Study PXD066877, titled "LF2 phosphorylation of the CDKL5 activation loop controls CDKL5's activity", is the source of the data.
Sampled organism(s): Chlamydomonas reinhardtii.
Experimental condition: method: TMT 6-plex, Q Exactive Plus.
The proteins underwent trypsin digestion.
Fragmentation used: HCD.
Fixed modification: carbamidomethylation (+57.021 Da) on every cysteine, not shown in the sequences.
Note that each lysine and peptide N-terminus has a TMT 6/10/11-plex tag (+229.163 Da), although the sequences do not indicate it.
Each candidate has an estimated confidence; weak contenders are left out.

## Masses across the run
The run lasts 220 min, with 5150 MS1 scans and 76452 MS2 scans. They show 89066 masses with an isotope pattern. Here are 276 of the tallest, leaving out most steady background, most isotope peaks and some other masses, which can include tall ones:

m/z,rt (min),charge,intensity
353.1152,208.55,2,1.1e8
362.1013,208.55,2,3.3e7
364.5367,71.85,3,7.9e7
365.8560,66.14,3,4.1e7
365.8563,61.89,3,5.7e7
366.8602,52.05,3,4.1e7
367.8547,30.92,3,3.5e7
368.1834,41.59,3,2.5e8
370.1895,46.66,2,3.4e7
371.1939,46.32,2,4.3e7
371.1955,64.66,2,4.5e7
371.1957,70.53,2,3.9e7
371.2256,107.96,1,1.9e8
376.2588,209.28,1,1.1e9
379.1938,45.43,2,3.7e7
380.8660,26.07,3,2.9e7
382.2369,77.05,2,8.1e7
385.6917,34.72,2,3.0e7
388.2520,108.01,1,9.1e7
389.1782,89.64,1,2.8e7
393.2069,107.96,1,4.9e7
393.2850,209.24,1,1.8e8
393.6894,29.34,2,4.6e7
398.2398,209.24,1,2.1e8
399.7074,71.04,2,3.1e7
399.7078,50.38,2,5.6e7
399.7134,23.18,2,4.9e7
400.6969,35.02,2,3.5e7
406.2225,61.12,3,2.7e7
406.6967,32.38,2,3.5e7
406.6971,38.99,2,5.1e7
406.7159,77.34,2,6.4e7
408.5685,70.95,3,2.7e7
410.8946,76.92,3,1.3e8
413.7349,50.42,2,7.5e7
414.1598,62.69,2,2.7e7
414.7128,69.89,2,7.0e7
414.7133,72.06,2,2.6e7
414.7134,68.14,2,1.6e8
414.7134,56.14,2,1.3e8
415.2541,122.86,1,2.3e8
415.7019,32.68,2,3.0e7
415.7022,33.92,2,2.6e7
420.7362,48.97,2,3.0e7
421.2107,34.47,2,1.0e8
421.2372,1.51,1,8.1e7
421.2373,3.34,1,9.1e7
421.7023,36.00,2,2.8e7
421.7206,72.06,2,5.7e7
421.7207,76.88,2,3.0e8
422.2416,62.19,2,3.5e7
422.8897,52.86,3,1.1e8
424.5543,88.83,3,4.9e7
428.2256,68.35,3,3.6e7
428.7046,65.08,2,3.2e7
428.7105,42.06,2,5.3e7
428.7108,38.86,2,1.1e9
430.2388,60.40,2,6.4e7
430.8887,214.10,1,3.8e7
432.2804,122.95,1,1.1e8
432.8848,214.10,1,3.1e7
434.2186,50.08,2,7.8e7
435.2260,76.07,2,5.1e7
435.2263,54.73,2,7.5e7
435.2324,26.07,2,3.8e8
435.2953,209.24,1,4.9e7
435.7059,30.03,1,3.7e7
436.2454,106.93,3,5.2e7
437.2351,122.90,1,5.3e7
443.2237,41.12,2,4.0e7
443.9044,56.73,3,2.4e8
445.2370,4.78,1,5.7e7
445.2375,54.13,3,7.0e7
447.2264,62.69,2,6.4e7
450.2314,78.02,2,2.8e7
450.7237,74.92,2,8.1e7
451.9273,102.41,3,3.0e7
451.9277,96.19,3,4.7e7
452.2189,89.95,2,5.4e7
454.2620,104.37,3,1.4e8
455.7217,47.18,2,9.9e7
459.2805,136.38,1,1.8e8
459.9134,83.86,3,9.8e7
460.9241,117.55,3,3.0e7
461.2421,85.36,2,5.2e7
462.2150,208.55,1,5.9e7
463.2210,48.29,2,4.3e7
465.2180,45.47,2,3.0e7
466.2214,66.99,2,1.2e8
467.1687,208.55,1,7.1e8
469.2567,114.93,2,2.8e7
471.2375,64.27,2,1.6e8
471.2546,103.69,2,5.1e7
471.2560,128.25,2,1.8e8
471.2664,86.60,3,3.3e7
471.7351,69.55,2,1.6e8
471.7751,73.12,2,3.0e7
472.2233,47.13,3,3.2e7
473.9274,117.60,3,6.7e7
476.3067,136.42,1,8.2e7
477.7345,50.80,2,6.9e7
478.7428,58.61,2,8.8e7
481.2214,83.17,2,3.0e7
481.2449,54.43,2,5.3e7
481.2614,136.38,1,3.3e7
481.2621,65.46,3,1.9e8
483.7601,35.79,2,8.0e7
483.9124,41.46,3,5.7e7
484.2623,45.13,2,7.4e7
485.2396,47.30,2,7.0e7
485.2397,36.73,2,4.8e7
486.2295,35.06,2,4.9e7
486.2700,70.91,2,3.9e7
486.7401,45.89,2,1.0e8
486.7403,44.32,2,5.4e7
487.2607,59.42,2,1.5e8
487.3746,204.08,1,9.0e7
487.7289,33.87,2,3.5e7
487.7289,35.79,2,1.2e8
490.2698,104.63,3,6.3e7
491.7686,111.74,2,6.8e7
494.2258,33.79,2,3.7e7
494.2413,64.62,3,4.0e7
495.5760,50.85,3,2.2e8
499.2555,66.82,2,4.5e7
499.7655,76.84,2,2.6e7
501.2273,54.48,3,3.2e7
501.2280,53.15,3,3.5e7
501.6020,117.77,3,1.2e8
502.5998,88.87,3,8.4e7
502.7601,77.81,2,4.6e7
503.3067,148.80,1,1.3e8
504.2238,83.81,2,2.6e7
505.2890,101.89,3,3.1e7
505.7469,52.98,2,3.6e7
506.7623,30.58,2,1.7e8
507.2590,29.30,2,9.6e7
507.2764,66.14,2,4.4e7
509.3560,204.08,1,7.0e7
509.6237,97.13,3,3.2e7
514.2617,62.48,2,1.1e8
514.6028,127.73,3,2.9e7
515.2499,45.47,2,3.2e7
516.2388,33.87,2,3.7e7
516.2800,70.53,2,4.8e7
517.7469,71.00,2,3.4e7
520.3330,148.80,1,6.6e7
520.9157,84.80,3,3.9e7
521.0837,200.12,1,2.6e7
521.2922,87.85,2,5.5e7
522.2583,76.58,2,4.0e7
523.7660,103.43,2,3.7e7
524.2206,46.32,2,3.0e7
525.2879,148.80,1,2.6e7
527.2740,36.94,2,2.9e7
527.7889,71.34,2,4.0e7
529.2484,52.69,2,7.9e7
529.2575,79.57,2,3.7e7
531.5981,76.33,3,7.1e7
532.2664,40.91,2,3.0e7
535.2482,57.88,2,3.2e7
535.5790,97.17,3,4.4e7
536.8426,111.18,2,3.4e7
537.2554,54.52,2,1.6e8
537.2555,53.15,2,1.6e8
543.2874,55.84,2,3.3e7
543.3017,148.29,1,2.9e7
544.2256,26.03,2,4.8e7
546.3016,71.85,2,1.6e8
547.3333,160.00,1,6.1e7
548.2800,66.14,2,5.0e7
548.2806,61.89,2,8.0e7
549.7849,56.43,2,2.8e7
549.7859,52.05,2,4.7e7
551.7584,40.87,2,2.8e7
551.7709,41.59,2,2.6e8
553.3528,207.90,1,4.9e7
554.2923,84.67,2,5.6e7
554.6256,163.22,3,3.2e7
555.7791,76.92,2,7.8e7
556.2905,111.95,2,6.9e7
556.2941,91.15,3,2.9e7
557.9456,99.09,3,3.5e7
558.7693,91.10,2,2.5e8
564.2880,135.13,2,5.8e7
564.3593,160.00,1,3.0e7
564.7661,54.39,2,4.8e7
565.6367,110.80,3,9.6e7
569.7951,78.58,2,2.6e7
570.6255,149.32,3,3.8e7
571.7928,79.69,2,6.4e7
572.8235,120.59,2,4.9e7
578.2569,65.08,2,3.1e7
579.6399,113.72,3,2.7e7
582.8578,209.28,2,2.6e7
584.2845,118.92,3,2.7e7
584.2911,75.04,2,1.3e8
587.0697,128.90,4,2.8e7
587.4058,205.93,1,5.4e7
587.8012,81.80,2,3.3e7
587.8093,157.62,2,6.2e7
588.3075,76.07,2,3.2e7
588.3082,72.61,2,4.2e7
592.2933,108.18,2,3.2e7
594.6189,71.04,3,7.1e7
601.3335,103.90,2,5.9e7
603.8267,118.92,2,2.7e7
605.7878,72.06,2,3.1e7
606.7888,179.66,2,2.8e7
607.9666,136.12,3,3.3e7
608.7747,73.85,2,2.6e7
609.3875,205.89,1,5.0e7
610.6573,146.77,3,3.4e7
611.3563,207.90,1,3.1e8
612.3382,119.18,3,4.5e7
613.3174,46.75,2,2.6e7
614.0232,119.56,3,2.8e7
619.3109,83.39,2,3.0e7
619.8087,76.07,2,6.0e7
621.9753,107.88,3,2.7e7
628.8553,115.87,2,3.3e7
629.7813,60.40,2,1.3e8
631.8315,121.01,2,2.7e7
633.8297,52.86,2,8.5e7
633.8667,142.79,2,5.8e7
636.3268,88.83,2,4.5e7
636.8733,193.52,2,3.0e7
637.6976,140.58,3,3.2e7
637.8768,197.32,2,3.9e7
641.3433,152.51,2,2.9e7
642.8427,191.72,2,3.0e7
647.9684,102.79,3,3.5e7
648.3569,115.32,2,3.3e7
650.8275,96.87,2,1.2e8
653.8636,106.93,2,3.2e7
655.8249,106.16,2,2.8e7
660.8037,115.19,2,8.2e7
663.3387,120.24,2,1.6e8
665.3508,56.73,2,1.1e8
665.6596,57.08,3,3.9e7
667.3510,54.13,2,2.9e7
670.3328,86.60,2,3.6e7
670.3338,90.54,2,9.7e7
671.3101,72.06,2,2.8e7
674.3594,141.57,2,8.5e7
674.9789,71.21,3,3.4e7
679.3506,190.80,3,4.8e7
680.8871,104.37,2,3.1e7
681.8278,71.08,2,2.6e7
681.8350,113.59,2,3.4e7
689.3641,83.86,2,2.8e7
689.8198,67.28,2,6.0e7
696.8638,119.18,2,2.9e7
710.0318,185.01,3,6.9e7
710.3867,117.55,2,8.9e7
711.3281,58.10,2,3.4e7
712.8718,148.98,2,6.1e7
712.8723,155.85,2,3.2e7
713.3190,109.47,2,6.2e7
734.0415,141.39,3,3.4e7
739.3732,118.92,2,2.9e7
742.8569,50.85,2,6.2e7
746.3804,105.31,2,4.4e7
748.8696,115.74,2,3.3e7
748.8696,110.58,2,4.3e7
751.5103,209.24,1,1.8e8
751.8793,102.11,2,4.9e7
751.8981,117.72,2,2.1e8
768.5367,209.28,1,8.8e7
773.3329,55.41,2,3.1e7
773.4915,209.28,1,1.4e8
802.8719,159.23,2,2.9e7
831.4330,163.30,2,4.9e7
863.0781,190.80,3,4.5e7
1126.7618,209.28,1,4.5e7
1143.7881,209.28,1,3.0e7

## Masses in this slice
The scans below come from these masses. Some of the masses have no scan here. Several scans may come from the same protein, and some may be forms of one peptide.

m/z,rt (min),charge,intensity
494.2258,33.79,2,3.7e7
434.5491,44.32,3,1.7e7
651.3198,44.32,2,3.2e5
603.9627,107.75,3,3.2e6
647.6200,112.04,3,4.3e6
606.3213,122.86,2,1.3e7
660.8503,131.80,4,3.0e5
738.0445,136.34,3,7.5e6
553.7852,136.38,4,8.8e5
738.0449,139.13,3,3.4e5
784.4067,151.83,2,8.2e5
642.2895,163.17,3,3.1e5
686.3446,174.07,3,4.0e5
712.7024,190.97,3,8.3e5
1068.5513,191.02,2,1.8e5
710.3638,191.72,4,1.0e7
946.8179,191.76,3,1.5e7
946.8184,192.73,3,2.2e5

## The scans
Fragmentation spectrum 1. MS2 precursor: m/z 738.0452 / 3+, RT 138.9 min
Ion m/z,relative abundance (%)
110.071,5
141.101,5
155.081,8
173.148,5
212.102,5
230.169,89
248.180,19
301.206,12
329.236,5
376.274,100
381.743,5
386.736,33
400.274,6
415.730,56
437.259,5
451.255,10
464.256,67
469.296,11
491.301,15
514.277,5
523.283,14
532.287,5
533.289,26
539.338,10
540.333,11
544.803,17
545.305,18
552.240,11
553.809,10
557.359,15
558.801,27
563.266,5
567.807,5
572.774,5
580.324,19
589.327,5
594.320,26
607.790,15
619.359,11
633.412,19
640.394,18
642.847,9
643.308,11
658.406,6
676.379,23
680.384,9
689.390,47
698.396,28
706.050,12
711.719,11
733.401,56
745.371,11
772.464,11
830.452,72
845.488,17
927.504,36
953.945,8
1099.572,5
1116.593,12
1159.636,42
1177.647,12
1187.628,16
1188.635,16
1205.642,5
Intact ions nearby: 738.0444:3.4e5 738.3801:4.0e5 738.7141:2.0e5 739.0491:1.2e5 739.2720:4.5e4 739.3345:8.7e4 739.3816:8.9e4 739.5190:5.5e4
Assigned peaks:
- y1 +K, 376.274
- y2 +D, 491.301
- y4 +GA, 619.359
- y5 +G, 676.379
- y6 +G, 733.401
- y7 +P, 830.452
- y7++, 415.730
- y8 +P, 927.504
- y8++, 464.256
- b9++, 607.790
- b10++ +A, 643.308
- y3-NH3, 545.305
- b5-H3PO4, 772.464
- b5-H3PO4++, 386.736
- b6-H3PO4++, 451.255
- b8-H3PO4++, 523.283
- b8-H2O++, 563.266
- b9-H3PO4, 1116.593
- b9-H3PO4++, 558.801
- b10-H3PO4, 1187.628
- b10-H3PO4++, 594.320
- b11-H3PO4++, 642.847
- int(PG), 155.081
- int(PGG), 212.102
- intact tag, 230.169
- b10-H3PO4 13C, 1188.635
Sequence: FVRGT[Phospho]ESGAAPPGGGADK
Confidence: almost certain, 98%
Runners-up: none found
Source protein: Deleted in lung and esophageal cancer protein 1 Ig-like domain-containing protein (CHLRE_06g296850v5, A0A2K3DQM4)

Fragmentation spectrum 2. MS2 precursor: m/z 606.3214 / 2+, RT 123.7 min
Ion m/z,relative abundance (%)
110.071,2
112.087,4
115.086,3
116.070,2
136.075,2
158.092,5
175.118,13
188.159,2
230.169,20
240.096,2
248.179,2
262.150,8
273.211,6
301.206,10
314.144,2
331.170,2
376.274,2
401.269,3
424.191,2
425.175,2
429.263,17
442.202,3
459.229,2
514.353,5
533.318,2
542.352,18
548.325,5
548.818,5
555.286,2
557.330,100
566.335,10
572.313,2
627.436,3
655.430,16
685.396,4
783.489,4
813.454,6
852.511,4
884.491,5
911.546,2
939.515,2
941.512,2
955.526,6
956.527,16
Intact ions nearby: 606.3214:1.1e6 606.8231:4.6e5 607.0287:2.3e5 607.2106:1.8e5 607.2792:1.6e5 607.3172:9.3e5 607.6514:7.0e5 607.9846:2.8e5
Assigned peaks:
- y1 +R, 175.118
- y2 +S, 262.150
- b1 +A, 301.206
- b2 +Q, 429.263
- b3 +L, 542.352
- b4 +L, 655.430
- b5 +Q, 783.489
- y1-NH3, 158.092
- y3-H3PO4, 331.170
- y4-H3PO4, 459.229
- y5-H3PO4, 572.313
- y6-H3PO4, 685.396
- y7-H3PO4, 813.454
- b6-H3PO4, 852.511
- a1, 273.211
- a2, 401.269
- a3, 514.353
- a4, 627.436
- precursor-H3PO4++, 557.330
- Imm-R-NH3, 112.087
- intact tag, 230.169
Sequence: AQLLQS[Phospho]SR
Confidence: highly likely, 95%
Runners-up: none found
Source protein: Deleted in lung and esophageal cancer protein 1 Ig-like domain-containing protein (CHLRE_06g296850v5, A0A2K3DQM4)

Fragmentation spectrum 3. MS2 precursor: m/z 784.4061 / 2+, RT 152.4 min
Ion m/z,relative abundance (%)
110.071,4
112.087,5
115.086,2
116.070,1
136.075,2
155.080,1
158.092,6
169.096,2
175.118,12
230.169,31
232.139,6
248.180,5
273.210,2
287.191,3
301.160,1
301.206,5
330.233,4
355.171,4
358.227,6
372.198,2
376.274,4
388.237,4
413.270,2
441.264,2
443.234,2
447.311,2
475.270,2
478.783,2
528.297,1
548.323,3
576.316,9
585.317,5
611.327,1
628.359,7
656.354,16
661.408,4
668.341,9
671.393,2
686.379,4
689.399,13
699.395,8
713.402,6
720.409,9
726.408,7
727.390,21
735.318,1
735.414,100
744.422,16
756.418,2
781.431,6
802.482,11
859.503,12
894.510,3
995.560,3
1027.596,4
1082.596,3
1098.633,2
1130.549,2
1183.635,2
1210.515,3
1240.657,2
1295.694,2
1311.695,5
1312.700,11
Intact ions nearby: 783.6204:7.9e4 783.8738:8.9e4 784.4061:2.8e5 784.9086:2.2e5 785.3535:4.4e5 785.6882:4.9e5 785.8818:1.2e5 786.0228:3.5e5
Assigned peaks:
- y1 +R, 175.118
- y2 +G, 232.139
- b1 +G, 287.191
- b2 +T, 388.237
- b3 +S, 475.270
- b4 +T, 576.316
- b5 +L, 689.399
- b6 +L, 802.482
- b7 +G, 859.503
- b9 +PA, 1027.596
- b10 +A, 1098.633
- y1-NH3, 158.092
- y3-H3PO4, 301.160
- y4-H3PO4, 372.198
- y5-H3PO4, 443.234
- y7-H3PO4, 611.327
- y8-H3PO4, 668.341
- y9-H3PO4, 781.431
- y10-H3PO4, 894.510
- y11-H3PO4, 995.560
- y12-H3PO4, 1082.596
- y13-H3PO4, 1183.635
- b5-H2O, 671.393
- a4, 548.323
- a5, 661.408
- precursor-H3PO4++, 735.414
- int(GP), 155.080
- int(PA), 169.096
- Imm-R-NH3, 112.087
- intact tag, 230.169
Sequence: GTSTLLGPAAAS[Phospho]GR
Confidence: almost certain, 99%
Runners-up: none found
Source protein: Deleted in lung and esophageal cancer protein 1 Ig-like domain-containing protein (CHLRE_06g296850v5, A0A2K3DQM4)

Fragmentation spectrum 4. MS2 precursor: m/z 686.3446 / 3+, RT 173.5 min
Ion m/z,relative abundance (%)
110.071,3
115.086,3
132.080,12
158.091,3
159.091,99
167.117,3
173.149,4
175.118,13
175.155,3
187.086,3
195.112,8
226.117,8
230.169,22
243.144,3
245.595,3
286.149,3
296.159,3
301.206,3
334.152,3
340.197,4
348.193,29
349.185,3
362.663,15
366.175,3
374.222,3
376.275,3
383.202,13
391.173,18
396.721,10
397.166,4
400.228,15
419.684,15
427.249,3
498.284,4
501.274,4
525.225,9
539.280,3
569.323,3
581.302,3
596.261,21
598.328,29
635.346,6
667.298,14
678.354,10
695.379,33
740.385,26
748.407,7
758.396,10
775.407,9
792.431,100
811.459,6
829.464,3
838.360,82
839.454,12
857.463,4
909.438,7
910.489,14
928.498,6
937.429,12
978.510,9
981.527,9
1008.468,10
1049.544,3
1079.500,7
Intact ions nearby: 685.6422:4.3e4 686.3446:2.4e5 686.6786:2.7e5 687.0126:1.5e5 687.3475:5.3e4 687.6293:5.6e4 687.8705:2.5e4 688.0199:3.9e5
Assigned peaks:
- y1 +R, 175.118
- y3 +PQ, 400.228
- y4 +T, 501.274
- y5 +P, 598.328
- y6 +P, 695.379
- y6++, 348.193
- y7 +P, 792.431
- y7++, 396.721
- y8 +W, 978.510
- y9 +A, 1049.544
- b1 +S[Phospho], 397.166
- b3 +GA, 525.225
- b4 +A, 596.261
- b5 +A, 667.298
- b8 +GGG, 838.360
- b9 +V, 937.429
- b10 +A, 1008.468
- b11 +A, 1079.500
- y1-NH3, 158.091
- y2-NH3, 286.149
- y3-NH3, 383.202
- y5-NH3, 581.302
- y6-NH3, 678.354
- y7-NH3, 775.407
- b3-H3PO4, 427.249
- b4-H3PO4, 498.284
- b5-H3PO4, 569.323
- b8-H3PO4, 740.385
- b9-H3PO4, 839.454
- b10-H3PO4, 910.489
- b11-H3PO4, 981.527
- a9, 909.438
- int(PP-CO), 167.117
- int(PP), 195.112
- int(PQ), 226.117
- int(PPT), 296.159
- Imm-W, 159.091
- intact tag, 230.169
Sequence: S[Phospho]GAAAGGGVAAWPPPTPQR
Confidence: almost certain, 99%
Runners-up: none found
Source protein: Deleted in lung and esophageal cancer protein 1 Ig-like domain-containing protein (CHLRE_06g296850v5, A0A2K3DQM4)

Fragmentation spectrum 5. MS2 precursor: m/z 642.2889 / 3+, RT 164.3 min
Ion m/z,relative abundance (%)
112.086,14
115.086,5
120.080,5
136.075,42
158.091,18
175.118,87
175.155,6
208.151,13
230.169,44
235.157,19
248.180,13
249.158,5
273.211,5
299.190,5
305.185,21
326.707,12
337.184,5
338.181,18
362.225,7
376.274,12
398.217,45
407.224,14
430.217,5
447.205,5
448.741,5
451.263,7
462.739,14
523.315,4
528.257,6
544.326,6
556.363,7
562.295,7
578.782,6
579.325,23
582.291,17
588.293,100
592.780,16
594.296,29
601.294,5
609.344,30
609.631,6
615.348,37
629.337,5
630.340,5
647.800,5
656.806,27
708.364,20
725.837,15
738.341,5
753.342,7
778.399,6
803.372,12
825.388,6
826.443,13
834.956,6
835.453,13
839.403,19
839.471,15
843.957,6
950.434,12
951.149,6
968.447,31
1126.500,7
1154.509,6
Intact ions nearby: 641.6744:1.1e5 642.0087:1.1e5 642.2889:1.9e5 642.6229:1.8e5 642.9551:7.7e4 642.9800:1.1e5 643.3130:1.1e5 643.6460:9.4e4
Assigned peaks:
- y1 +R, 175.118
- y3 +YL, 451.263
- y4 +Q, 579.325
- y5 +E, 708.364
- y6 +M, 839.403
- y7 +E, 968.447
- y9 +AD, 1154.509
- y1-NH3, 158.091
- y4-NH3, 562.295
- y7-H2O, 950.434
- y12-H3PO4++, 725.837
- b4-H3PO4++, 337.184
- b6-H3PO4++, 430.217
- precursor-H3PO4+++, 609.631
- Imm-R-NH3, 112.086
- Imm-Y, 136.075
- intact tag, 230.169
Sequence: M[Oxidation]RAS[Phospho]ADEMEQYLR
Confidence: almost certain, 99%
Runners-up: none found
Source protein: Deleted in lung and esophageal cancer protein 1 Ig-like domain-containing protein (CHLRE_06g296850v5, A0A2K3DQM4)

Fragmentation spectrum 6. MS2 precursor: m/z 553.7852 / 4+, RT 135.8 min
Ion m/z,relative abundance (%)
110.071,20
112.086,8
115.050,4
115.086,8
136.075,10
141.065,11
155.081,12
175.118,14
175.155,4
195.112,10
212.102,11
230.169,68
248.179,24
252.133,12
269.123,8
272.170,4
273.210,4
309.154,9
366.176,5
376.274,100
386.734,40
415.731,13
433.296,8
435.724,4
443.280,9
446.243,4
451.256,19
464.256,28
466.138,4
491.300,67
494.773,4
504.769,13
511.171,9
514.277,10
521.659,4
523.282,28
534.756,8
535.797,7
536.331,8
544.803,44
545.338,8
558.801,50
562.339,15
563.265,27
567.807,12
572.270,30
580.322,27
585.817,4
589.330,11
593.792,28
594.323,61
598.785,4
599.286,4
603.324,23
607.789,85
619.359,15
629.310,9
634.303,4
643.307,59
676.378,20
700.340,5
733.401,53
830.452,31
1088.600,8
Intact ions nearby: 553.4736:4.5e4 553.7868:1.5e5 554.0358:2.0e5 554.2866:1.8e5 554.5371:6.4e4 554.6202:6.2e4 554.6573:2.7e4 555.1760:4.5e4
Same neutral mass as scan 1, at another charge, but 3 min earlier. Shared peaks include that scan's y1, y2, y4, y5, y6, y7, y7++ and y8++.
Assigned peaks:
- y1 +K, 376.274
- y2 +D, 491.300
- y3 +A, 562.339
- y4 +G, 619.359
- y5 +G, 676.378
- y6 +G, 733.401
- y7 +P, 830.452
- y7++, 415.731
- y8++ +P, 464.256
- b5++, 435.724
- b8++ +ESG, 572.270
- b9++ +A, 607.789
- b10++ +A, 643.307
- b5-H3PO4++, 386.734
- b6-H3PO4++, 451.256
- b7-H3PO4++, 494.773
- b7-H2O++, 534.756
- b8-H3PO4++, 523.282
- b8-H2O++, 563.265
- b9-H3PO4++, 558.801
- b9-H2O++, 598.785
- b10-H3PO4++, 594.323
- b10-H2O++, 634.303
- int(GG), 115.050
- int(PG), 155.081
- int(PP), 195.112
- int(PGG), 212.102
- int(PPG), 252.133
- int(PGGG), 269.123
- int(PPGG), 309.154
- int(PPGGG), 366.176
- Imm-R-NH3, 112.086
- intact tag, 230.169
- b9-H2O++ 13C, 599.286
Sequence: FVRGT[Phospho]ESGAAPPGGGADK
Confidence: almost certain, 99%
Runners-up: none found
Source protein: Deleted in lung and esophageal cancer protein 1 Ig-like domain-containing protein (CHLRE_06g296850v5, A0A2K3DQM4)

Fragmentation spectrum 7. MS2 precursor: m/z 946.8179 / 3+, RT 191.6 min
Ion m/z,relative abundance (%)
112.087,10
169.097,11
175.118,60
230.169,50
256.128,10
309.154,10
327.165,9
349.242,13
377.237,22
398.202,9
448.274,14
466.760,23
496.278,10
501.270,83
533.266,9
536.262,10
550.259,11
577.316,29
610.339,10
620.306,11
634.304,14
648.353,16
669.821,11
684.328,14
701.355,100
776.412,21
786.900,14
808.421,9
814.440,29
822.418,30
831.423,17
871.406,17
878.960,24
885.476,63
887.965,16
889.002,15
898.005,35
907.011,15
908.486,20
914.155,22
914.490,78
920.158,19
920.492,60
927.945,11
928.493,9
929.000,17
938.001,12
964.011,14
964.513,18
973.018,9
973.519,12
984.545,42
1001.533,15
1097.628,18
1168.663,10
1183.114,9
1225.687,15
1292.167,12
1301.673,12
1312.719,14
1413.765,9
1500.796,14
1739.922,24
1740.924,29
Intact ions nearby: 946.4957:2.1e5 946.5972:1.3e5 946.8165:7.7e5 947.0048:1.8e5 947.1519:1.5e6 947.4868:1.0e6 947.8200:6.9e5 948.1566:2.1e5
Assigned peaks:
- y1 +R, 175.118
- y5, 533.266
- y7 +PA, 701.355
- y8 +L, 814.440
- y9 +A, 885.476
- y10 +V, 984.545
- y11 +L, 1097.628
- y12 +A, 1168.663
- y13 +G, 1225.687
- y14 +S, 1312.719
- y15 +T, 1413.765
- y16 +S, 1500.796
- y19 +PAA, 1739.922
- b1 +F, 377.237
- b2 +A, 448.274
- b3 +E, 577.316
- b4 +A, 648.353
- b5 +Q, 776.412
- b6++ +R, 466.760
- b7++ +S[Phospho], 550.259
- b9++ +PA, 634.304
- b10++ +A, 669.821
- b15++, 871.406
- b16++ +L, 927.945
- y7-NH3, 684.328
- b7-H3PO4, 1001.533
- b7-H3PO4++, 501.270
- b14-H3PO4++, 786.900
- b15-H3PO4++, 822.418
- b16-H3PO4++, 878.960
- b17-H3PO4++, 928.493
- b18-H3PO4++, 964.011
- a1, 349.242
- precursor-H3PO4+++, 914.155
- int(PA), 169.097
- int(PAS), 256.128
- int(PAAS), 327.165
- int(PASAA), 398.202
- Imm-R-NH3, 112.087
- intact tag, 230.169
- b17-H3PO4++ 13C, 929.000
- b18-H3PO4++ 13C, 964.513
- y19 13C, 1740.924
Sequence: FAEAQRS[Phospho]PAASTSGALVALPASAAER
Confidence: almost certain, 99%
Runners-up: none found
Source protein: Deleted in lung and esophageal cancer protein 1 Ig-like domain-containing protein (CHLRE_06g296850v5, A0A2K3DQM4)

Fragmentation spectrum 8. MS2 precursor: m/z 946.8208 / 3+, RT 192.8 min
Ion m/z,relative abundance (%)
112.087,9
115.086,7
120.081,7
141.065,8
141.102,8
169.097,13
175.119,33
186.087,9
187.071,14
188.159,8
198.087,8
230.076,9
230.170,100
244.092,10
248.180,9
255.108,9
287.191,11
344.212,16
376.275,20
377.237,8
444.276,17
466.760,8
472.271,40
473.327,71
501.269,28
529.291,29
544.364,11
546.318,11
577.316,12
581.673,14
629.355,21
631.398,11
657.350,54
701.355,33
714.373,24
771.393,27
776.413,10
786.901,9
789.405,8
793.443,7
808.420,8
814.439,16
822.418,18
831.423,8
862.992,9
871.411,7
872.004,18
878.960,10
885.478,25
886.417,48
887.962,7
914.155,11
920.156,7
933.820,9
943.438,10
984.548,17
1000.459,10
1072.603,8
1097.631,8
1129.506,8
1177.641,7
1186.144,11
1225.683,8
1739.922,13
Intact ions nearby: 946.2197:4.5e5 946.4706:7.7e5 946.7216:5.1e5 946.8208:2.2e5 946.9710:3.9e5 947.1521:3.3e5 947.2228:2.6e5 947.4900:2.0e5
Same precursor as scan 7. Recurring here: that scan's y1, y7, y8, y9, y10, y11, y13 and y19.
Assigned peaks:
- y1 +R, 175.119
- y7, 701.355
- y8 +L, 814.439
- y9 +A, 885.478
- y10 +V, 984.548
- y11 +L, 1097.631
- y13 +GA, 1225.683
- y19, 1739.922
- b1 +F, 377.237
- b3 +AE, 577.316
- b5 +AQ, 776.413
- b6++ +R, 466.760
- b15++, 871.411
- b7-H3PO4++, 501.269
- b14-H3PO4++, 786.901
- b15-H3PO4++, 822.418
- b16-H3PO4++, 878.960
- precursor-H3PO4+++, 914.155
- Imm-R-NH3, 112.087
- Imm-F, 120.081
- intact tag, 230.170
Sequence: FAEAQRS[Phospho]PAASTSGALVALPASAAER
Confidence: almost certain, 98%
Runners-up: none found
Source protein: Deleted in lung and esophageal cancer protein 1 Ig-like domain-containing protein (CHLRE_06g296850v5, A0A2K3DQM4)

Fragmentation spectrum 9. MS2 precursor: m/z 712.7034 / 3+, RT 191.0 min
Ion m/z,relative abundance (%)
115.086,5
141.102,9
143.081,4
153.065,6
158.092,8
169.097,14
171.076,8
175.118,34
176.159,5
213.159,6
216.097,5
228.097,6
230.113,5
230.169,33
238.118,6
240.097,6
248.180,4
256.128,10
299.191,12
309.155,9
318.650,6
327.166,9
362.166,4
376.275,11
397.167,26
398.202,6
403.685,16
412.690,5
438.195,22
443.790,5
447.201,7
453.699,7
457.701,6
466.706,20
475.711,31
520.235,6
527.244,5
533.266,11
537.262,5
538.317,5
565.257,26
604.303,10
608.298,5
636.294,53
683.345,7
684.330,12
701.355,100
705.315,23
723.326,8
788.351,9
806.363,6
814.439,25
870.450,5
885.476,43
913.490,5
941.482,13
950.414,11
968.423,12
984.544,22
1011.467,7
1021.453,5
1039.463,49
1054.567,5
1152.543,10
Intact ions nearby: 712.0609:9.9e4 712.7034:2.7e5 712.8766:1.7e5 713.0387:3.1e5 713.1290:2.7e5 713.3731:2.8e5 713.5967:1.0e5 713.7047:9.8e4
Against scan 7, the neutral mass is about 702.34 Da lighter. Recurring here: that scan's y1, y5, y7, y8, y9 and y10.
Assigned peaks:
- y1 +R, 175.118
- y5, 533.266
- y6 +A, 604.303
- y7 +P, 701.355
- y8 +L, 814.439
- y9 +A, 885.476
- y10 +V, 984.544
- b1 +S[Phospho], 397.167
- b3 +PA, 565.257
- b4 +A, 636.294
- b5 +S, 723.326
- b8 +TSG, 968.423
- b9 +A, 1039.463
- b10 +L, 1152.543
- y1-NH3, 158.092
- y7-H2O, 683.345
- y7-NH3, 684.330
- b4-H3PO4, 538.317
- b5-H2O, 705.315
- b6-H2O, 806.363
- b8-H3PO4, 870.450
- b8-H2O, 950.414
- b9-H3PO4, 941.482
- b9-H2O, 1021.453
- b10-H3PO4, 1054.567
- a3, 537.262
- a4, 608.298
- a9, 1011.467
- int(AA-CO), 115.086
- int(PA-CO), 141.102
- int(AA), 143.081
- int(PA), 169.097
- int(LV), 213.159
- int(SGA), 216.097
- int(AAS), 230.113
- int(PAS-H2O), 238.118
- int(PAS), 256.128
- int(PAAS), 327.166
- int(PASAA), 398.202
- int(PASAAE), 527.244
- intact tag, 230.169
Sequence: S[Phospho]PAASTSGALVALPASAAER
Confidence: almost certain, 99%
Runners-up: none found
Source protein: Deleted in lung and esophageal cancer protein 1 Ig-like domain-containing protein (CHLRE_06g296850v5, A0A2K3DQM4)

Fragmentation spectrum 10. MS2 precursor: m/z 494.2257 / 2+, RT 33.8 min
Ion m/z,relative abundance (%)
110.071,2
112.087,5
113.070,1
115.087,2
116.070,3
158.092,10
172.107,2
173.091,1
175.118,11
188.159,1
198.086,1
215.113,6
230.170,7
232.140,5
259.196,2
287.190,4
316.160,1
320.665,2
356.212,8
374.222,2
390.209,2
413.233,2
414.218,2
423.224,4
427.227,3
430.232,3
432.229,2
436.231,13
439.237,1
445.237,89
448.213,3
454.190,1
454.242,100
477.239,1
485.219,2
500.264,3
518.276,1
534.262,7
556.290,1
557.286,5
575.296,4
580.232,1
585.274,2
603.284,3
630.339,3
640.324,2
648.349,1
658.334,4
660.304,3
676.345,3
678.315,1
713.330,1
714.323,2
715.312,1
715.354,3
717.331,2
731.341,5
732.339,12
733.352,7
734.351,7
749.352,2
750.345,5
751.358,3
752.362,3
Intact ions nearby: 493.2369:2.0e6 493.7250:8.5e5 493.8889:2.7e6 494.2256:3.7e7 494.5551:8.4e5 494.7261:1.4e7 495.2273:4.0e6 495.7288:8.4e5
Assigned peaks:
- y1 +R, 175.118
- y2 +G, 232.140
- y4 +GT, 390.209
- y5 +S, 477.239
- y6 +G, 534.262
- b1 +G, 287.190
- b2 +S[Phospho], 454.190
- y1-NH3, 158.092
- y2-NH3, 215.113
- y3-NH3, 316.160
- y7-H3PO4, 603.284
- b2-H3PO4, 356.212
- b3-H3PO4, 413.233
- b4-H3PO4, 500.264
- b4-H2O, 580.232
- b5-H3PO4, 557.286
- b6-H3PO4, 658.334
- b7-H3PO4, 715.354
- a1, 259.196
- precursor-H3PO4++, 445.237
- precursor-H2O++, 485.219
- Imm-R-NH3, 112.087
- intact tag, 230.170
Sequence: GS[Phospho]GSGTGR
Confidence: almost certain, 99%
Runners-up: none found
Source protein: Deleted in lung and esophageal cancer protein 1 Ig-like domain-containing protein (CHLRE_06g296850v5, A0A2K3DQM4)

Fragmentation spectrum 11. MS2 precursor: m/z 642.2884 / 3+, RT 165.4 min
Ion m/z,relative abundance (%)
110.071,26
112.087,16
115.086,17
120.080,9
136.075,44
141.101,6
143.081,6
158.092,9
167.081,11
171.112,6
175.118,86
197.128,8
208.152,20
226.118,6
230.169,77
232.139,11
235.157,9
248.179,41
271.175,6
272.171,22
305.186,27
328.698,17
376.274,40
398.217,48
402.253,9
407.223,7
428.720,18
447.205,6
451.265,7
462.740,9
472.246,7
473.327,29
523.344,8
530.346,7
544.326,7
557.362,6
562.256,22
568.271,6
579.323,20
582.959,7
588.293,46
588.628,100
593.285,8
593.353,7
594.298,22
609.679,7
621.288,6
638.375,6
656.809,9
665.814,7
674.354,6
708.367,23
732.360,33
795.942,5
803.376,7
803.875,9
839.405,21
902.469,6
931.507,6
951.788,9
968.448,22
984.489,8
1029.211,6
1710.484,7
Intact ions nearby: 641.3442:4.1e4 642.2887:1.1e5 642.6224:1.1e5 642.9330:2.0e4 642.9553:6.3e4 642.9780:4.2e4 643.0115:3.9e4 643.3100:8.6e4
The same precursor as scan 5. Shared peaks include scan 5's y1, y3, y4, y5, y6 and y7.
Assigned peaks:
- y1 +R, 175.118
- y3 +YL, 451.265
- y4 +Q, 579.323
- y5 +E, 708.367
- y6 +M, 839.405
- y7 +E, 968.448
- y1-NH3, 158.092
- y2-NH3, 271.175
- Imm-R-NH3, 112.087
- Imm-Y, 136.075
- intact tag, 230.169
Sequence: M[Oxidation]RAS[Phospho]ADEMEQYLR
Confidence: almost certain, 99%
Runners-up: none found
Source protein: Deleted in lung and esophageal cancer protein 1 Ig-like domain-containing protein (CHLRE_06g296850v5, A0A2K3DQM4)

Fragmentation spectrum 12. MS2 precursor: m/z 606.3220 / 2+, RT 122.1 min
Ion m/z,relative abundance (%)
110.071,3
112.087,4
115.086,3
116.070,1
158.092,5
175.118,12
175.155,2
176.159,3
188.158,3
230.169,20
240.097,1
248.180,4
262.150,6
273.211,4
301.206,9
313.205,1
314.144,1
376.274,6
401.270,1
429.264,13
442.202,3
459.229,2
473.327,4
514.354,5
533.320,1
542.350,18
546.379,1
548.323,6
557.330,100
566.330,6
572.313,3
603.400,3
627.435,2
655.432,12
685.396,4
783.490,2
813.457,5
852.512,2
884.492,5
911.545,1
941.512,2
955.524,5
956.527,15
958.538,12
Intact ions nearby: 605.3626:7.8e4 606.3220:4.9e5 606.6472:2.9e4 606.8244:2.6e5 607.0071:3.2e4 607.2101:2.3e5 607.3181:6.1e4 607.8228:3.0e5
The same precursor as scan 2, but 2 min earlier. The peaks in common include scan 2's b1, b2, b3, b4, b5, y1 and y2.
Assigned peaks:
- y1 +R, 175.118
- y2 +S, 262.150
- b1 +A, 301.206
- b2 +Q, 429.264
- b3 +L, 542.350
- b4 +L, 655.432
- b5 +Q, 783.490
- y1-NH3, 158.092
- y4-H3PO4, 459.229
- y5-H3PO4, 572.313
- y6-H3PO4, 685.396
- y7-H3PO4, 813.457
- b6-H3PO4, 852.512
- a1, 273.211
- a2, 401.270
- a3, 514.354
- a4, 627.435
- precursor-H3PO4++, 557.330
- Imm-R-NH3, 112.087
- intact tag, 230.169
Sequence: AQLLQS[Phospho]SR
Confidence: highly likely, 95%
Runners-up: none found
Source protein: Deleted in lung and esophageal cancer protein 1 Ig-like domain-containing protein (CHLRE_06g296850v5, A0A2K3DQM4)

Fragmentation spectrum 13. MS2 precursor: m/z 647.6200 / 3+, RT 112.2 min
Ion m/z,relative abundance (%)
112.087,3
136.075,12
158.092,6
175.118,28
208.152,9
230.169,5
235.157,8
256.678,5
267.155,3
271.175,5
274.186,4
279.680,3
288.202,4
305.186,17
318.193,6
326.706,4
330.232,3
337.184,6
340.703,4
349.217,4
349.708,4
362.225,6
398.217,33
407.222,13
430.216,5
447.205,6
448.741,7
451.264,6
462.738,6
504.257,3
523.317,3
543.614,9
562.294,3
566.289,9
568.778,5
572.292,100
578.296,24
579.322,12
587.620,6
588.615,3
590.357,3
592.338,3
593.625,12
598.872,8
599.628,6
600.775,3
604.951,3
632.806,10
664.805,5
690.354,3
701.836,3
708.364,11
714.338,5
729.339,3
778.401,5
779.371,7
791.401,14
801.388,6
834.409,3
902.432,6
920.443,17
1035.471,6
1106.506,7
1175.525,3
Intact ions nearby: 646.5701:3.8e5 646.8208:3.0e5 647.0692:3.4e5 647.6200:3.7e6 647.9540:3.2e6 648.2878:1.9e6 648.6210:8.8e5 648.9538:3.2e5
Relative to scan 5, this peptide measures about 15.99 Da heavier. Recurring here: scan 5's y1, y3, y4 and y5.
Assigned peaks:
- y1 +R, 175.118
- y2 +L, 288.202
- y3 +Y, 451.264
- y4 +Q, 579.322
- y5 +E, 708.364
- b2++ +M[Oxidation]R, 267.155
- y1-NH3, 158.092
- y2-NH3, 271.175
- y4-NH3, 562.294
- y5-H2O, 690.354
- y6-CH4SO, 791.401
- y7-CH4SO, 920.443
- y8-CH4SO, 1035.471
- y9-CH4SO, 1106.506
- b4-H3PO4++, 337.184
- b6-H3PO4++, 430.216
- Imm-R-NH3, 112.087
- Imm-Y, 136.075
- intact tag, 230.169
Sequence: M[Oxidation]RAS[Phospho]ADEM[Oxidation]EQYLR
Confidence: almost certain, 99%
Runners-up: none found
Source protein: Deleted in lung and esophageal cancer protein 1 Ig-like domain-containing protein (CHLRE_06g296850v5, A0A2K3DQM4)

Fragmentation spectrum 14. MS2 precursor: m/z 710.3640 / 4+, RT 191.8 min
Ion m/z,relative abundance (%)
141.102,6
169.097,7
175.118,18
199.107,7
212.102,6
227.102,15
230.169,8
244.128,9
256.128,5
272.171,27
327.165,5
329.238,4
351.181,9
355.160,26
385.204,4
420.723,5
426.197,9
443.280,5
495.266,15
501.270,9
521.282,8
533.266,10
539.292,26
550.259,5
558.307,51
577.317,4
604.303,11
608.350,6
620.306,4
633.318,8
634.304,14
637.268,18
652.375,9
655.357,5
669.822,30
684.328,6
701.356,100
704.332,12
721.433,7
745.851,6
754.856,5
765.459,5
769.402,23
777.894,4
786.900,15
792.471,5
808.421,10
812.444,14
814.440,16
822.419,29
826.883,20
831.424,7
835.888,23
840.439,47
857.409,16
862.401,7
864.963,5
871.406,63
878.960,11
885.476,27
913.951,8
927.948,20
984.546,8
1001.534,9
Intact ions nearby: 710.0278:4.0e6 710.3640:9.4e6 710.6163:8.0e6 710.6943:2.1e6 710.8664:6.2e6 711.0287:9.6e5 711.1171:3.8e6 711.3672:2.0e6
Same neutral mass as scan 7, in a different charge state and at about the same time. Shared peaks include that scan's b15++, b16++, y1, y5, y7, y8, y9 and y10.
Assigned peaks:
- y1 +R, 175.118
- y5, 533.266
- y6 +A, 604.303
- y7 +P, 701.356
- y7++, 351.181
- y8 +L, 814.440
- y9 +A, 885.476
- y10 +V, 984.546
- b3 +FAE, 577.317
- b7++, 550.259
- b9++ +PA, 634.304
- b10++ +A, 669.822
- b14++, 835.888
- b15++ +A, 871.406
- b16++ +L, 927.948
- y7-NH3, 684.328
- b7-H3PO4, 1001.534
- b7-H3PO4++, 501.270
- b11-H2O++, 704.332
- b12-H2O++, 754.856
- b14-H3PO4++, 786.900
- b14-H2O++, 826.883
- b15-H3PO4++, 822.419
- b15-H2O++, 862.401
- b16-H3PO4++, 878.960
- int(PA-CO), 141.102
- int(PA), 169.097
- int(PAS), 256.128
- int(PAAS), 327.165
- intact tag, 230.169
Sequence: FAEAQRS[Phospho]PAASTSGALVALPASAAER
Confidence: almost certain, 99%
Runners-up: none found
Source protein: Deleted in lung and esophageal cancer protein 1 Ig-like domain-containing protein (CHLRE_06g296850v5, A0A2K3DQM4)

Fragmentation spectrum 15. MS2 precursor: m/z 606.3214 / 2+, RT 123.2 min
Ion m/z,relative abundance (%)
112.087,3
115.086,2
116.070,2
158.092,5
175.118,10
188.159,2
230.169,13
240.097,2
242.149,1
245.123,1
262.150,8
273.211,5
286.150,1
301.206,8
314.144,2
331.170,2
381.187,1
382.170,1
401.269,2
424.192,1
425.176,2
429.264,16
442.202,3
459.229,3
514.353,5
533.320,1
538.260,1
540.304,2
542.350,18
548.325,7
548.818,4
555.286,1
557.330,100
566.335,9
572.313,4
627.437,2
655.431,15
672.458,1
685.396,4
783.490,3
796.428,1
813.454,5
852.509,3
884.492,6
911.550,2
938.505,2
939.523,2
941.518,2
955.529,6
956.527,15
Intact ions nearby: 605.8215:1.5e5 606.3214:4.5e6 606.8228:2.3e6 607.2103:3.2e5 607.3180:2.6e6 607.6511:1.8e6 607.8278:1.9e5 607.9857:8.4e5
The same precursor as scan 2. The peaks in common include that scan's b1, b2, b3, b4, b5, y1 and y2.
Assigned peaks:
- y1 +R, 175.118
- y2 +S, 262.150
- b1 +A, 301.206
- b2 +Q, 429.264
- b3 +L, 542.350
- b4 +L, 655.431
- b5 +Q, 783.490
- y1-NH3, 158.092
- y2-NH3, 245.123
- y3-H3PO4, 331.170
- y4-H3PO4, 459.229
- y5-H3PO4, 572.313
- y6-H3PO4, 685.396
- y7-H3PO4, 813.454
- b6-H3PO4, 852.509
- a1, 273.211
- a2, 401.269
- a3, 514.353
- a4, 627.437
- precursor-H3PO4++, 557.330
- int(QL), 242.149
- Imm-R-NH3, 112.087
- intact tag, 230.169
Sequence: AQLLQS[Phospho]SR
Confidence: almost certain, 99%
Runners-up: none found
Source protein: Deleted in lung and esophageal cancer protein 1 Ig-like domain-containing protein (CHLRE_06g296850v5, A0A2K3DQM4)

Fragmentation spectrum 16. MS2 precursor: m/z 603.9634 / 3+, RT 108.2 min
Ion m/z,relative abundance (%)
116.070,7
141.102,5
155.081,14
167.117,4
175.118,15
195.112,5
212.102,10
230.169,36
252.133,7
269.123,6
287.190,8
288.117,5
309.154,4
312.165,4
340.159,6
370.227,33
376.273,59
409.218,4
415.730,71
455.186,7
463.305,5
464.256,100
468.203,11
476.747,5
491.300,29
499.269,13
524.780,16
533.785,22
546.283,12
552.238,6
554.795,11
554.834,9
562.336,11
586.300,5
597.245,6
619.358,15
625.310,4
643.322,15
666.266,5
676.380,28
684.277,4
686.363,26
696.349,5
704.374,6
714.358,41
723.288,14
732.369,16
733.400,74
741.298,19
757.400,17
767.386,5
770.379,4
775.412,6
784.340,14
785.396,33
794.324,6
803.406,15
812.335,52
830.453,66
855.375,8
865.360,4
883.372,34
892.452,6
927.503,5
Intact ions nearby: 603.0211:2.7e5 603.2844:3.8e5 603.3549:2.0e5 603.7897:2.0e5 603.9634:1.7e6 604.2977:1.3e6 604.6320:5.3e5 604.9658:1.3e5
Compared with scan 6, the neutral mass is about 402.24 Da lighter. The peaks in common include that scan's y2, y3, y4, y5, y6, y7, y7++ and y8++.
Assigned peaks:
- y1 +K, 376.273
- y2 +D, 491.300
- y3 +A, 562.336
- y4 +G, 619.358
- y5 +G, 676.380
- y6 +G, 733.400
- y7 +P, 830.453
- y7++, 415.730
- y8 +P, 927.503
- y8++, 464.256
- b1 +G, 287.190
- b2 +T[Phospho], 468.203
- b3 +E, 597.245
- b4 +S, 684.277
- b5 +G, 741.298
- b6 +A, 812.335
- b7 +A, 883.372
- y11-H2O++, 554.795
- b2-H3PO4, 370.227
- b3-H3PO4, 499.269
- b4-H3PO4, 586.300
- b4-H2O, 666.266
- b5-H3PO4, 643.322
- b5-H2O, 723.288
- b6-H3PO4, 714.358
- b6-H2O, 794.324
- b7-H3PO4, 785.396
- b7-H2O, 865.360
- a6, 784.340
- a7, 855.375
- int(PG), 155.081
- int(PP-CO), 167.117
- int(PP), 195.112
- int(PGG), 212.102
- int(PPG), 252.133
- int(PGGG), 269.123
- int(PPGG), 309.154
- int(PGGGA), 340.159
- int(PGGGAD), 455.186
- intact tag, 230.169
Sequence: GT[Phospho]ESGAAPPGGGADK
Confidence: almost certain, 99%
Runners-up: none found
Source protein: Deleted in lung and esophageal cancer protein 1 Ig-like domain-containing protein (CHLRE_06g296850v5, A0A2K3DQM4)

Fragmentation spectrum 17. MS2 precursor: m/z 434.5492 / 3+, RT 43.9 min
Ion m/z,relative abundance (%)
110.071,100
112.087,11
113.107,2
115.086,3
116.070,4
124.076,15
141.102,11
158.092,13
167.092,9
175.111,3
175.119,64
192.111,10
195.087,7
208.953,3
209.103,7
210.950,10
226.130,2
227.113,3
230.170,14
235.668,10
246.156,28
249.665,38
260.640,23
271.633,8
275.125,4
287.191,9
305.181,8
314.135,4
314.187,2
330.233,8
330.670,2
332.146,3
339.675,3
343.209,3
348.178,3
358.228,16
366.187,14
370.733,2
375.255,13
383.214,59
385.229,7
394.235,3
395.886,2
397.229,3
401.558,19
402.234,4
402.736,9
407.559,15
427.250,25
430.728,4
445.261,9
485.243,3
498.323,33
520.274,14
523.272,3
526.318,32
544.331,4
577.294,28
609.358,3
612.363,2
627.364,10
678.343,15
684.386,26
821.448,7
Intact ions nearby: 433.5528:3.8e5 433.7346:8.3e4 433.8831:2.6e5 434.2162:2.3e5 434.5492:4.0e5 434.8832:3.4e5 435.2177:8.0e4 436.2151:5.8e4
Assigned peaks:
- y1 +R, 175.119
- y2 +A, 246.156
- y3 +H, 383.214
- y3++, 192.111
- y4 +H, 520.274
- y4++, 260.640
- y5 +G, 577.294
- y6 +T, 678.343
- y6++, 339.675
- b1 +G, 287.191
- b2 +A, 358.228
- y1-NH3, 158.092
- y3-NH3, 366.187
- y6-H2O++, 330.670
- b3-H3PO4, 427.250
- b4-H3PO4, 526.318
- b5-H3PO4, 627.364
- b6-H3PO4, 684.386
- b7-H3PO4, 821.448
- a2, 330.233
- int(GH-CO), 167.092
- int(GH), 195.087
- int(HA), 209.103
- int(HH), 275.125
- int(GHH), 332.146
- Imm-H, 110.071
- Imm-R-NH3, 112.087
- intact tag, 230.170
Sequence: GAS[Phospho]VTGHHAR
Confidence: highly likely, 85%
Runners-up: GASVT[Phospho]GHHAR (less likely, 10%)
These differ only in where the modification sits.
Source protein: Deleted in lung and esophageal cancer protein 1 Ig-like domain-containing protein (CHLRE_06g296850v5, A0A2K3DQM4)

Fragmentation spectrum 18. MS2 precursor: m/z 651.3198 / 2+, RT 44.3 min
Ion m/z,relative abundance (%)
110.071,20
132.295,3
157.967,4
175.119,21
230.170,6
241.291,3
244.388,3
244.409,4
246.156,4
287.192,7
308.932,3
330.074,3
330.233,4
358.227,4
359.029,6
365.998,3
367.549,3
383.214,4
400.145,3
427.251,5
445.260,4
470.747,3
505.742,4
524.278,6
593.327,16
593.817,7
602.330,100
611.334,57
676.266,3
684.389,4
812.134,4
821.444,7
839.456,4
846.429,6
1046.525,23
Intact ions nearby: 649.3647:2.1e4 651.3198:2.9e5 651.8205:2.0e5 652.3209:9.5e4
Same neutral mass as scan 17, at another charge and at about the same time. A modification may sit on another residue here, which would move the fragments between the two sites. The peaks in common include that scan's b1, b2, y1, y2 and y3.
Assigned peaks:
- y1 +R, 175.119
- y2 +A, 246.156
- y3 +H, 383.214
- b1 +G, 287.192
- b2 +A, 358.227
- b3 +S, 445.260
- y8-H3PO4, 846.429
- b3-H2O, 427.251
- b6-H3PO4, 684.389
- b7-H3PO4, 821.444
- a2, 330.233
- precursor-H3PO4++, 602.330
- Imm-H, 110.071
- intact tag, 230.170
Sequence: GASVT[Phospho]GHHAR
Confidence: highly likely, 85%
Runners-up: GAS[Phospho]VTGHHAR (less likely, 15%)
These differ only in where the modification sits.
Source protein: Deleted in lung and esophageal cancer protein 1 Ig-like domain-containing protein (CHLRE_06g296850v5, A0A2K3DQM4)

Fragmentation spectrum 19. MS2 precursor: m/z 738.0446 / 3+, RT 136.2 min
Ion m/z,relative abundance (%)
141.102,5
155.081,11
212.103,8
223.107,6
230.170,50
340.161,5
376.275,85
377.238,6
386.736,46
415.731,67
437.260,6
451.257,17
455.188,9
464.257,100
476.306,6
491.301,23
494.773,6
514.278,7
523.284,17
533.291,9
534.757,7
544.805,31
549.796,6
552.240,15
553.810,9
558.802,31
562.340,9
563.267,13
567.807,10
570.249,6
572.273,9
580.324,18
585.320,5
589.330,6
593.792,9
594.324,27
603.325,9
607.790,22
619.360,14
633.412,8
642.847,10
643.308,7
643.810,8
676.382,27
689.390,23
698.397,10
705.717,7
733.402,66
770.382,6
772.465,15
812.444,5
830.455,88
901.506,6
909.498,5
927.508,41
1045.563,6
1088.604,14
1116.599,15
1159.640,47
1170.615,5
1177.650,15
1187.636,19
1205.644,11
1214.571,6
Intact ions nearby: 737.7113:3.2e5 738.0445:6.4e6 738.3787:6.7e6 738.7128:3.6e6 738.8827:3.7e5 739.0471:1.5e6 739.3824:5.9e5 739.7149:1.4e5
Same neutral mass as scan 6, at another charge and at about the same time. Recurring here: scan 6's y2, y3, y4, y5, y6, y7, y7++ and y8++.
Assigned peaks:
- y1 +K, 376.275
- y2 +D, 491.301
- y3 +A, 562.340
- y4 +G, 619.360
- y5 +G, 676.382
- y6 +G, 733.402
- y7 +P, 830.455
- y7++, 415.731
- y8 +P, 927.508
- y8++, 464.257
- b1 +F, 377.238
- b2 +V, 476.306
- b8++, 572.273
- b9 +A, 1214.571
- b9++, 607.790
- b10++ +A, 643.308
- y7-H2O, 812.444
- y8-H2O, 909.498
- b5-H3PO4, 772.465
- b5-H3PO4++, 386.736
- b6-H3PO4, 901.506
- b6-H3PO4++, 451.257
- b7-H3PO4++, 494.773
- b7-H2O++, 534.757
- b8-H3PO4, 1045.563
- b8-H3PO4++, 523.284
- b8-H2O++, 563.267
- b9-H3PO4, 1116.599
- b9-H3PO4++, 558.802
- b10-H3PO4, 1187.636
- b10-H3PO4++, 594.324
- b11-H3PO4++, 642.847
- int(PG), 155.081
- int(PGG), 212.103
- int(PGGGA), 340.161
- int(PGGGAD), 455.188
- intact tag, 230.170
- b10++ 13C, 643.810
Sequence: FVRGT[Phospho]ESGAAPPGGGADK
Confidence: almost certain, 99%
Runners-up: none found
Source protein: Deleted in lung and esophageal cancer protein 1 Ig-like domain-containing protein (CHLRE_06g296850v5, A0A2K3DQM4)

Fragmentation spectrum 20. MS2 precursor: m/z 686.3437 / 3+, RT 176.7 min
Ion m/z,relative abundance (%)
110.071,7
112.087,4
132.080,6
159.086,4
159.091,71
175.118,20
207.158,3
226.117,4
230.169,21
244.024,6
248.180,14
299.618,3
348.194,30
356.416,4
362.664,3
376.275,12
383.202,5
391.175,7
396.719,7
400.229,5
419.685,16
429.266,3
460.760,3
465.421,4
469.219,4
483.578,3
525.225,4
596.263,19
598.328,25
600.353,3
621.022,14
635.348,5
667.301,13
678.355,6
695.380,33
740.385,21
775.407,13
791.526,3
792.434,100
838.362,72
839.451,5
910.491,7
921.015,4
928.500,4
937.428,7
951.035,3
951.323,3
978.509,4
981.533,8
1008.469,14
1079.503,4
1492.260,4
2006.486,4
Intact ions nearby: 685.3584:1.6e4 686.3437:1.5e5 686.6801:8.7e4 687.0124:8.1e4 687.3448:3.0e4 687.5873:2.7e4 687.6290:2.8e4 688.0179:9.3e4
Same precursor as scan 4, but 3 min later. The peaks in common include that scan's y1, y3, y5, y6, y6++, y7, y7++ and y8.
Assigned peaks:
- y1 +R, 175.118
- y3 +PQ, 400.229
- y5 +PT, 598.328
- y6 +P, 695.380
- y6++, 348.194
- y7 +P, 792.434
- y7++, 396.719
- y8 +W, 978.509
- b3 +S[Phospho]GA, 525.225
- b4 +A, 596.263
- b5 +A, 667.301
- b8 +GGG, 838.362
- b9 +V, 937.428
- b10 +A, 1008.469
- b11 +A, 1079.503
- y3-NH3, 383.202
- y6-NH3, 678.355
- y7-NH3, 775.407
- b8-H3PO4, 740.385
- b9-H3PO4, 839.451
- b10-H3PO4, 910.491
- b11-H3PO4, 981.533
- int(PQ), 226.117
- Imm-R-NH3, 112.087
- Imm-W, 159.091
- intact tag, 230.169
Sequence: S[Phospho]GAAAGGGVAAWPPPTPQR
Confidence: almost certain, 99%
Runners-up: none found
Source protein: Deleted in lung and esophageal cancer protein 1 Ig-like domain-containing protein (CHLRE_06g296850v5, A0A2K3DQM4)

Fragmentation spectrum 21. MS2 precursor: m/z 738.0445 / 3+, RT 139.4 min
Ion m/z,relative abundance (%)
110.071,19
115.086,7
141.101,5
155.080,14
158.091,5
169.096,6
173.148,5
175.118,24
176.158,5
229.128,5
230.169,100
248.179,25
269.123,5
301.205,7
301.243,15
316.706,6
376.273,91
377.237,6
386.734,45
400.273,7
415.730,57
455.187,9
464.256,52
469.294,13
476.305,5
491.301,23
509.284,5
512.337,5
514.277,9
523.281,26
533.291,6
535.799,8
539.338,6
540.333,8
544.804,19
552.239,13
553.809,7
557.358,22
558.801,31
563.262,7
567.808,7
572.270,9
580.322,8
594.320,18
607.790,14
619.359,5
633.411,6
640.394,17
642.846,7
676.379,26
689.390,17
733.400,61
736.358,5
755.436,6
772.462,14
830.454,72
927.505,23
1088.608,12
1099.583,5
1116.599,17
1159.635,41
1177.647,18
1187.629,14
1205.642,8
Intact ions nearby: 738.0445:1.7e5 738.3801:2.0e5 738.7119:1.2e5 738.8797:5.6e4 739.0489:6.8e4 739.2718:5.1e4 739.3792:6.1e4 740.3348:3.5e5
The same neutral mass as scan 6, in a different charge state, but 4 min later. Shared peaks include scan 6's y1, y2, y4, y5, y6, y7, y7++ and y8++.
Assigned peaks:
- y1 +K, 376.273
- y2 +D, 491.301
- y4 +GA, 619.359
- y5 +G, 676.379
- y6 +G, 733.400
- y7 +P, 830.454
- y7++, 415.730
- y8 +P, 927.505
- y8++, 464.256
- b1 +F, 377.237
- b2 +V, 476.305
- b3++ +R, 316.706
- b8++, 572.270
- b9++ +A, 607.790
- b5-H3PO4, 772.462
- b5-H3PO4++, 386.734
- b8-H3PO4++, 523.281
- b8-H2O++, 563.262
- b9-H3PO4, 1116.599
- b9-H3PO4++, 558.801
- b10-H3PO4, 1187.629
- b10-H3PO4++, 594.320
- b11-H3PO4++, 642.846
- int(AP-CO), 141.101
- int(PG), 155.080
- int(AP), 169.096
- int(PGGG), 269.123
- int(PGGGAD), 455.187
- intact tag, 230.169
Sequence: FVRGT[Phospho]ESGAAPPGGGADK
Confidence: highly likely, 90%
Runners-up: FVRGTES[Phospho]GAAPPGGGADK (less likely, 5%)
These differ only in where the modification sits.
Source protein: Deleted in lung and esophageal cancer protein 1 Ig-like domain-containing protein (CHLRE_06g296850v5, A0A2K3DQM4)

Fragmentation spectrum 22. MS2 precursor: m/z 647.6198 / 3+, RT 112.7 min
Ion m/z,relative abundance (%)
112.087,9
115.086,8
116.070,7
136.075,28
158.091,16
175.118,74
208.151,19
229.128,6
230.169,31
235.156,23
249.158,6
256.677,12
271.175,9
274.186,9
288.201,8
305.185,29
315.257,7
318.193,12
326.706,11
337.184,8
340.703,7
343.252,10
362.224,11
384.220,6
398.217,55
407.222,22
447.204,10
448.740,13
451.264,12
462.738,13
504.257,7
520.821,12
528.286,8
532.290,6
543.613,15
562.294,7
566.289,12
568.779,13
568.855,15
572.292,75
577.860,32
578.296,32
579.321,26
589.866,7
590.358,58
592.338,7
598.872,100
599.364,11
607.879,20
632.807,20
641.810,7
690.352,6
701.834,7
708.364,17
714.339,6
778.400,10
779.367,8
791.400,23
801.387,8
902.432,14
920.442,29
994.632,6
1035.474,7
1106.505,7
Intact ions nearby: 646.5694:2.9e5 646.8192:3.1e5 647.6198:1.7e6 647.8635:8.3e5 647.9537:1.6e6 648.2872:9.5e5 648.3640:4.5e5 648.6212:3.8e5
The same precursor as scan 13. Recurring here: that scan's y1, y2, y3, y4 and y5.
Assigned peaks:
- y1 +R, 175.118
- y2 +L, 288.201
- y3 +Y, 451.264
- y4 +Q, 579.321
- y5 +E, 708.364
- y1-NH3, 158.091
- y2-NH3, 271.175
- y4-NH3, 562.294
- y5-H2O, 690.352
- y6-CH4SO, 791.400
- y7-CH4SO, 920.442
- y8-CH4SO, 1035.474
- y9-CH4SO, 1106.505
- b4-H3PO4++, 337.184
- Imm-R-NH3, 112.087
- Imm-Y, 136.075
- intact tag, 230.169
Sequence: M[Oxidation]RAS[Phospho]ADEM[Oxidation]EQYLR
Confidence: almost certain, 99%
Runners-up: none found
Source protein: Deleted in lung and esophageal cancer protein 1 Ig-like domain-containing protein (CHLRE_06g296850v5, A0A2K3DQM4)

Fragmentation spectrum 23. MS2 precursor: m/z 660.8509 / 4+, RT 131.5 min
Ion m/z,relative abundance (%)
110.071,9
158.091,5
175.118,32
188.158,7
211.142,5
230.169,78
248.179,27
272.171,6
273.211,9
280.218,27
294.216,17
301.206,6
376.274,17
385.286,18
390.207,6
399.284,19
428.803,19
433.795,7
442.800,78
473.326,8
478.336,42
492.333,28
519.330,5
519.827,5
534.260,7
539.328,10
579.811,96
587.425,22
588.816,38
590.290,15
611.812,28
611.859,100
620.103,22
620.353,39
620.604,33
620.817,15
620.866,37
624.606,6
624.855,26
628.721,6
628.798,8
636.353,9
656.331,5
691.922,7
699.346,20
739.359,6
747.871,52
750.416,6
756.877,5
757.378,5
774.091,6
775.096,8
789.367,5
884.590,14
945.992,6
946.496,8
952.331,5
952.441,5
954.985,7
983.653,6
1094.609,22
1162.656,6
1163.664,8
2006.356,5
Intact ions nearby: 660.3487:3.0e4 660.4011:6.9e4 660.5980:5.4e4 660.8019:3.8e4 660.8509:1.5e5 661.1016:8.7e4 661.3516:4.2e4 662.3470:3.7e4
Assigned peaks:
- y1 +R, 175.118
- y4 +GTG, 390.207
- y6 +GS, 534.260
- b1 +K, 587.425
- b1++, 294.216
- b3++ +PI, 399.284
- b4 +S, 884.590
- b4++, 442.800
- b5 +V, 983.653
- b5++, 492.333
- b10++, 691.922
- y1-NH3, 158.091
- b4-H2O++, 433.795
- intact tag, 230.169
Sequence: KPISVPSGASPM[Oxidation]VRGS[Phospho]GSGTGR isolated at M+1
Confidence: about even, 50%
Runners-up: KPISVPSGAS[Phospho]PM[Oxidation]VRGSGSGTGR isolated at M+1 (less likely, 25%); KPISVPS[Phospho]GASPM[Oxidation]VRGSGSGTGR isolated at M+1 (less likely, 10%)
These differ only in where the modification sits.
Source protein: Deleted in lung and esophageal cancer protein 1 Ig-like domain-containing protein (CHLRE_06g296850v5, A0A2K3DQM4)

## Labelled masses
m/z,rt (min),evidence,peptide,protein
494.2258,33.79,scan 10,GS[Phospho]GSGTGR,Deleted in lung and esophageal cancer protein 1 Ig-like domain-containing protein (A0A2K3DQM4)
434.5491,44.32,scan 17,GAS[Phospho]VTGHHAR (site uncertain),Deleted in lung and esophageal cancer protein 1 Ig-like domain-containing protein (A0A2K3DQM4)
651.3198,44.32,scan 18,GASVT[Phospho]GHHAR (site uncertain),Deleted in lung and esophageal cancer protein 1 Ig-like domain-containing protein (A0A2K3DQM4)
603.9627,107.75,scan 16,GT[Phospho]ESGAAPPGGGADK,Deleted in lung and esophageal cancer protein 1 Ig-like domain-containing protein (A0A2K3DQM4)
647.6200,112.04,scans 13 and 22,M[Oxidation]RAS[Phospho]ADEM[Oxidation]EQYLR,Deleted in lung and esophageal cancer protein 1 Ig-like domain-containing protein (A0A2K3DQM4)
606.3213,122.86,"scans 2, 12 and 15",AQLLQS[Phospho]SR,Deleted in lung and esophageal cancer protein 1 Ig-like domain-containing protein (A0A2K3DQM4)
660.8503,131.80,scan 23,KPISVPSGASPM[Oxidation]VRGS[Phospho]GSGTGR isolated at M+1 (site uncertain),Deleted in lung and esophageal cancer protein 1 Ig-like domain-containing protein (A0A2K3DQM4)
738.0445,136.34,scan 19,FVRGT[Phospho]ESGAAPPGGGADK,Deleted in lung and esophageal cancer protein 1 Ig-like domain-containing protein (A0A2K3DQM4)
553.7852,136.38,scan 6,FVRGT[Phospho]ESGAAPPGGGADK,Deleted in lung and esophageal cancer protein 1 Ig-like domain-containing protein (A0A2K3DQM4)
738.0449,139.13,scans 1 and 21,FVRGT[Phospho]ESGAAPPGGGADK,Deleted in lung and esophageal cancer protein 1 Ig-like domain-containing protein (A0A2K3DQM4)
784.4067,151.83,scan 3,GTSTLLGPAAAS[Phospho]GR,Deleted in lung and esophageal cancer protein 1 Ig-like domain-containing protein (A0A2K3DQM4)
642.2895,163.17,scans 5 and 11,M[Oxidation]RAS[Phospho]ADEMEQYLR,Deleted in lung and esophageal cancer protein 1 Ig-like domain-containing protein (A0A2K3DQM4)
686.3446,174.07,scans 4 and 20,S[Phospho]GAAAGGGVAAWPPPTPQR,Deleted in lung and esophageal cancer protein 1 Ig-like domain-containing protein (A0A2K3DQM4)
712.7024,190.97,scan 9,S[Phospho]PAASTSGALVALPASAAER,Deleted in lung and esophageal cancer protein 1 Ig-like domain-containing protein (A0A2K3DQM4)
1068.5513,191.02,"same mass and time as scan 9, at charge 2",S[Phospho]PAASTSGALVALPASAAER,Deleted in lung and esophageal cancer protein 1 Ig-like domain-containing protein (A0A2K3DQM4)
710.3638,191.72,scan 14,FAEAQRS[Phospho]PAASTSGALVALPASAAER,Deleted in lung and esophageal cancer protein 1 Ig-like domain-containing protein (A0A2K3DQM4)
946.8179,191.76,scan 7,FAEAQRS[Phospho]PAASTSGALVALPASAAER,Deleted in lung and esophageal cancer protein 1 Ig-like domain-containing protein (A0A2K3DQM4)
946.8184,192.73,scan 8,FAEAQRS[Phospho]PAASTSGALVALPASAAER,Deleted in lung and esophageal cancer protein 1 Ig-like domain-containing protein (A0A2K3DQM4)

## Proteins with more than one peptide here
- Scans 1, 2, 3, 4, 5, 6, 7, 8, 9, 10, 11, 12, 13, 14, 15, 16, 17, 18, 19, 20, 21, 22 and 23: 11 peptides of Deleted in lung and esophageal cancer protein 1 Ig-like domain-containing protein (CHLRE_06g296850v5, A0A2K3DQM4). These scans cover residues 62-74, 740-761, 948-955, 993-1028, 1376-1394, 1441-1458 and 1885-1898 of its 2215 residues.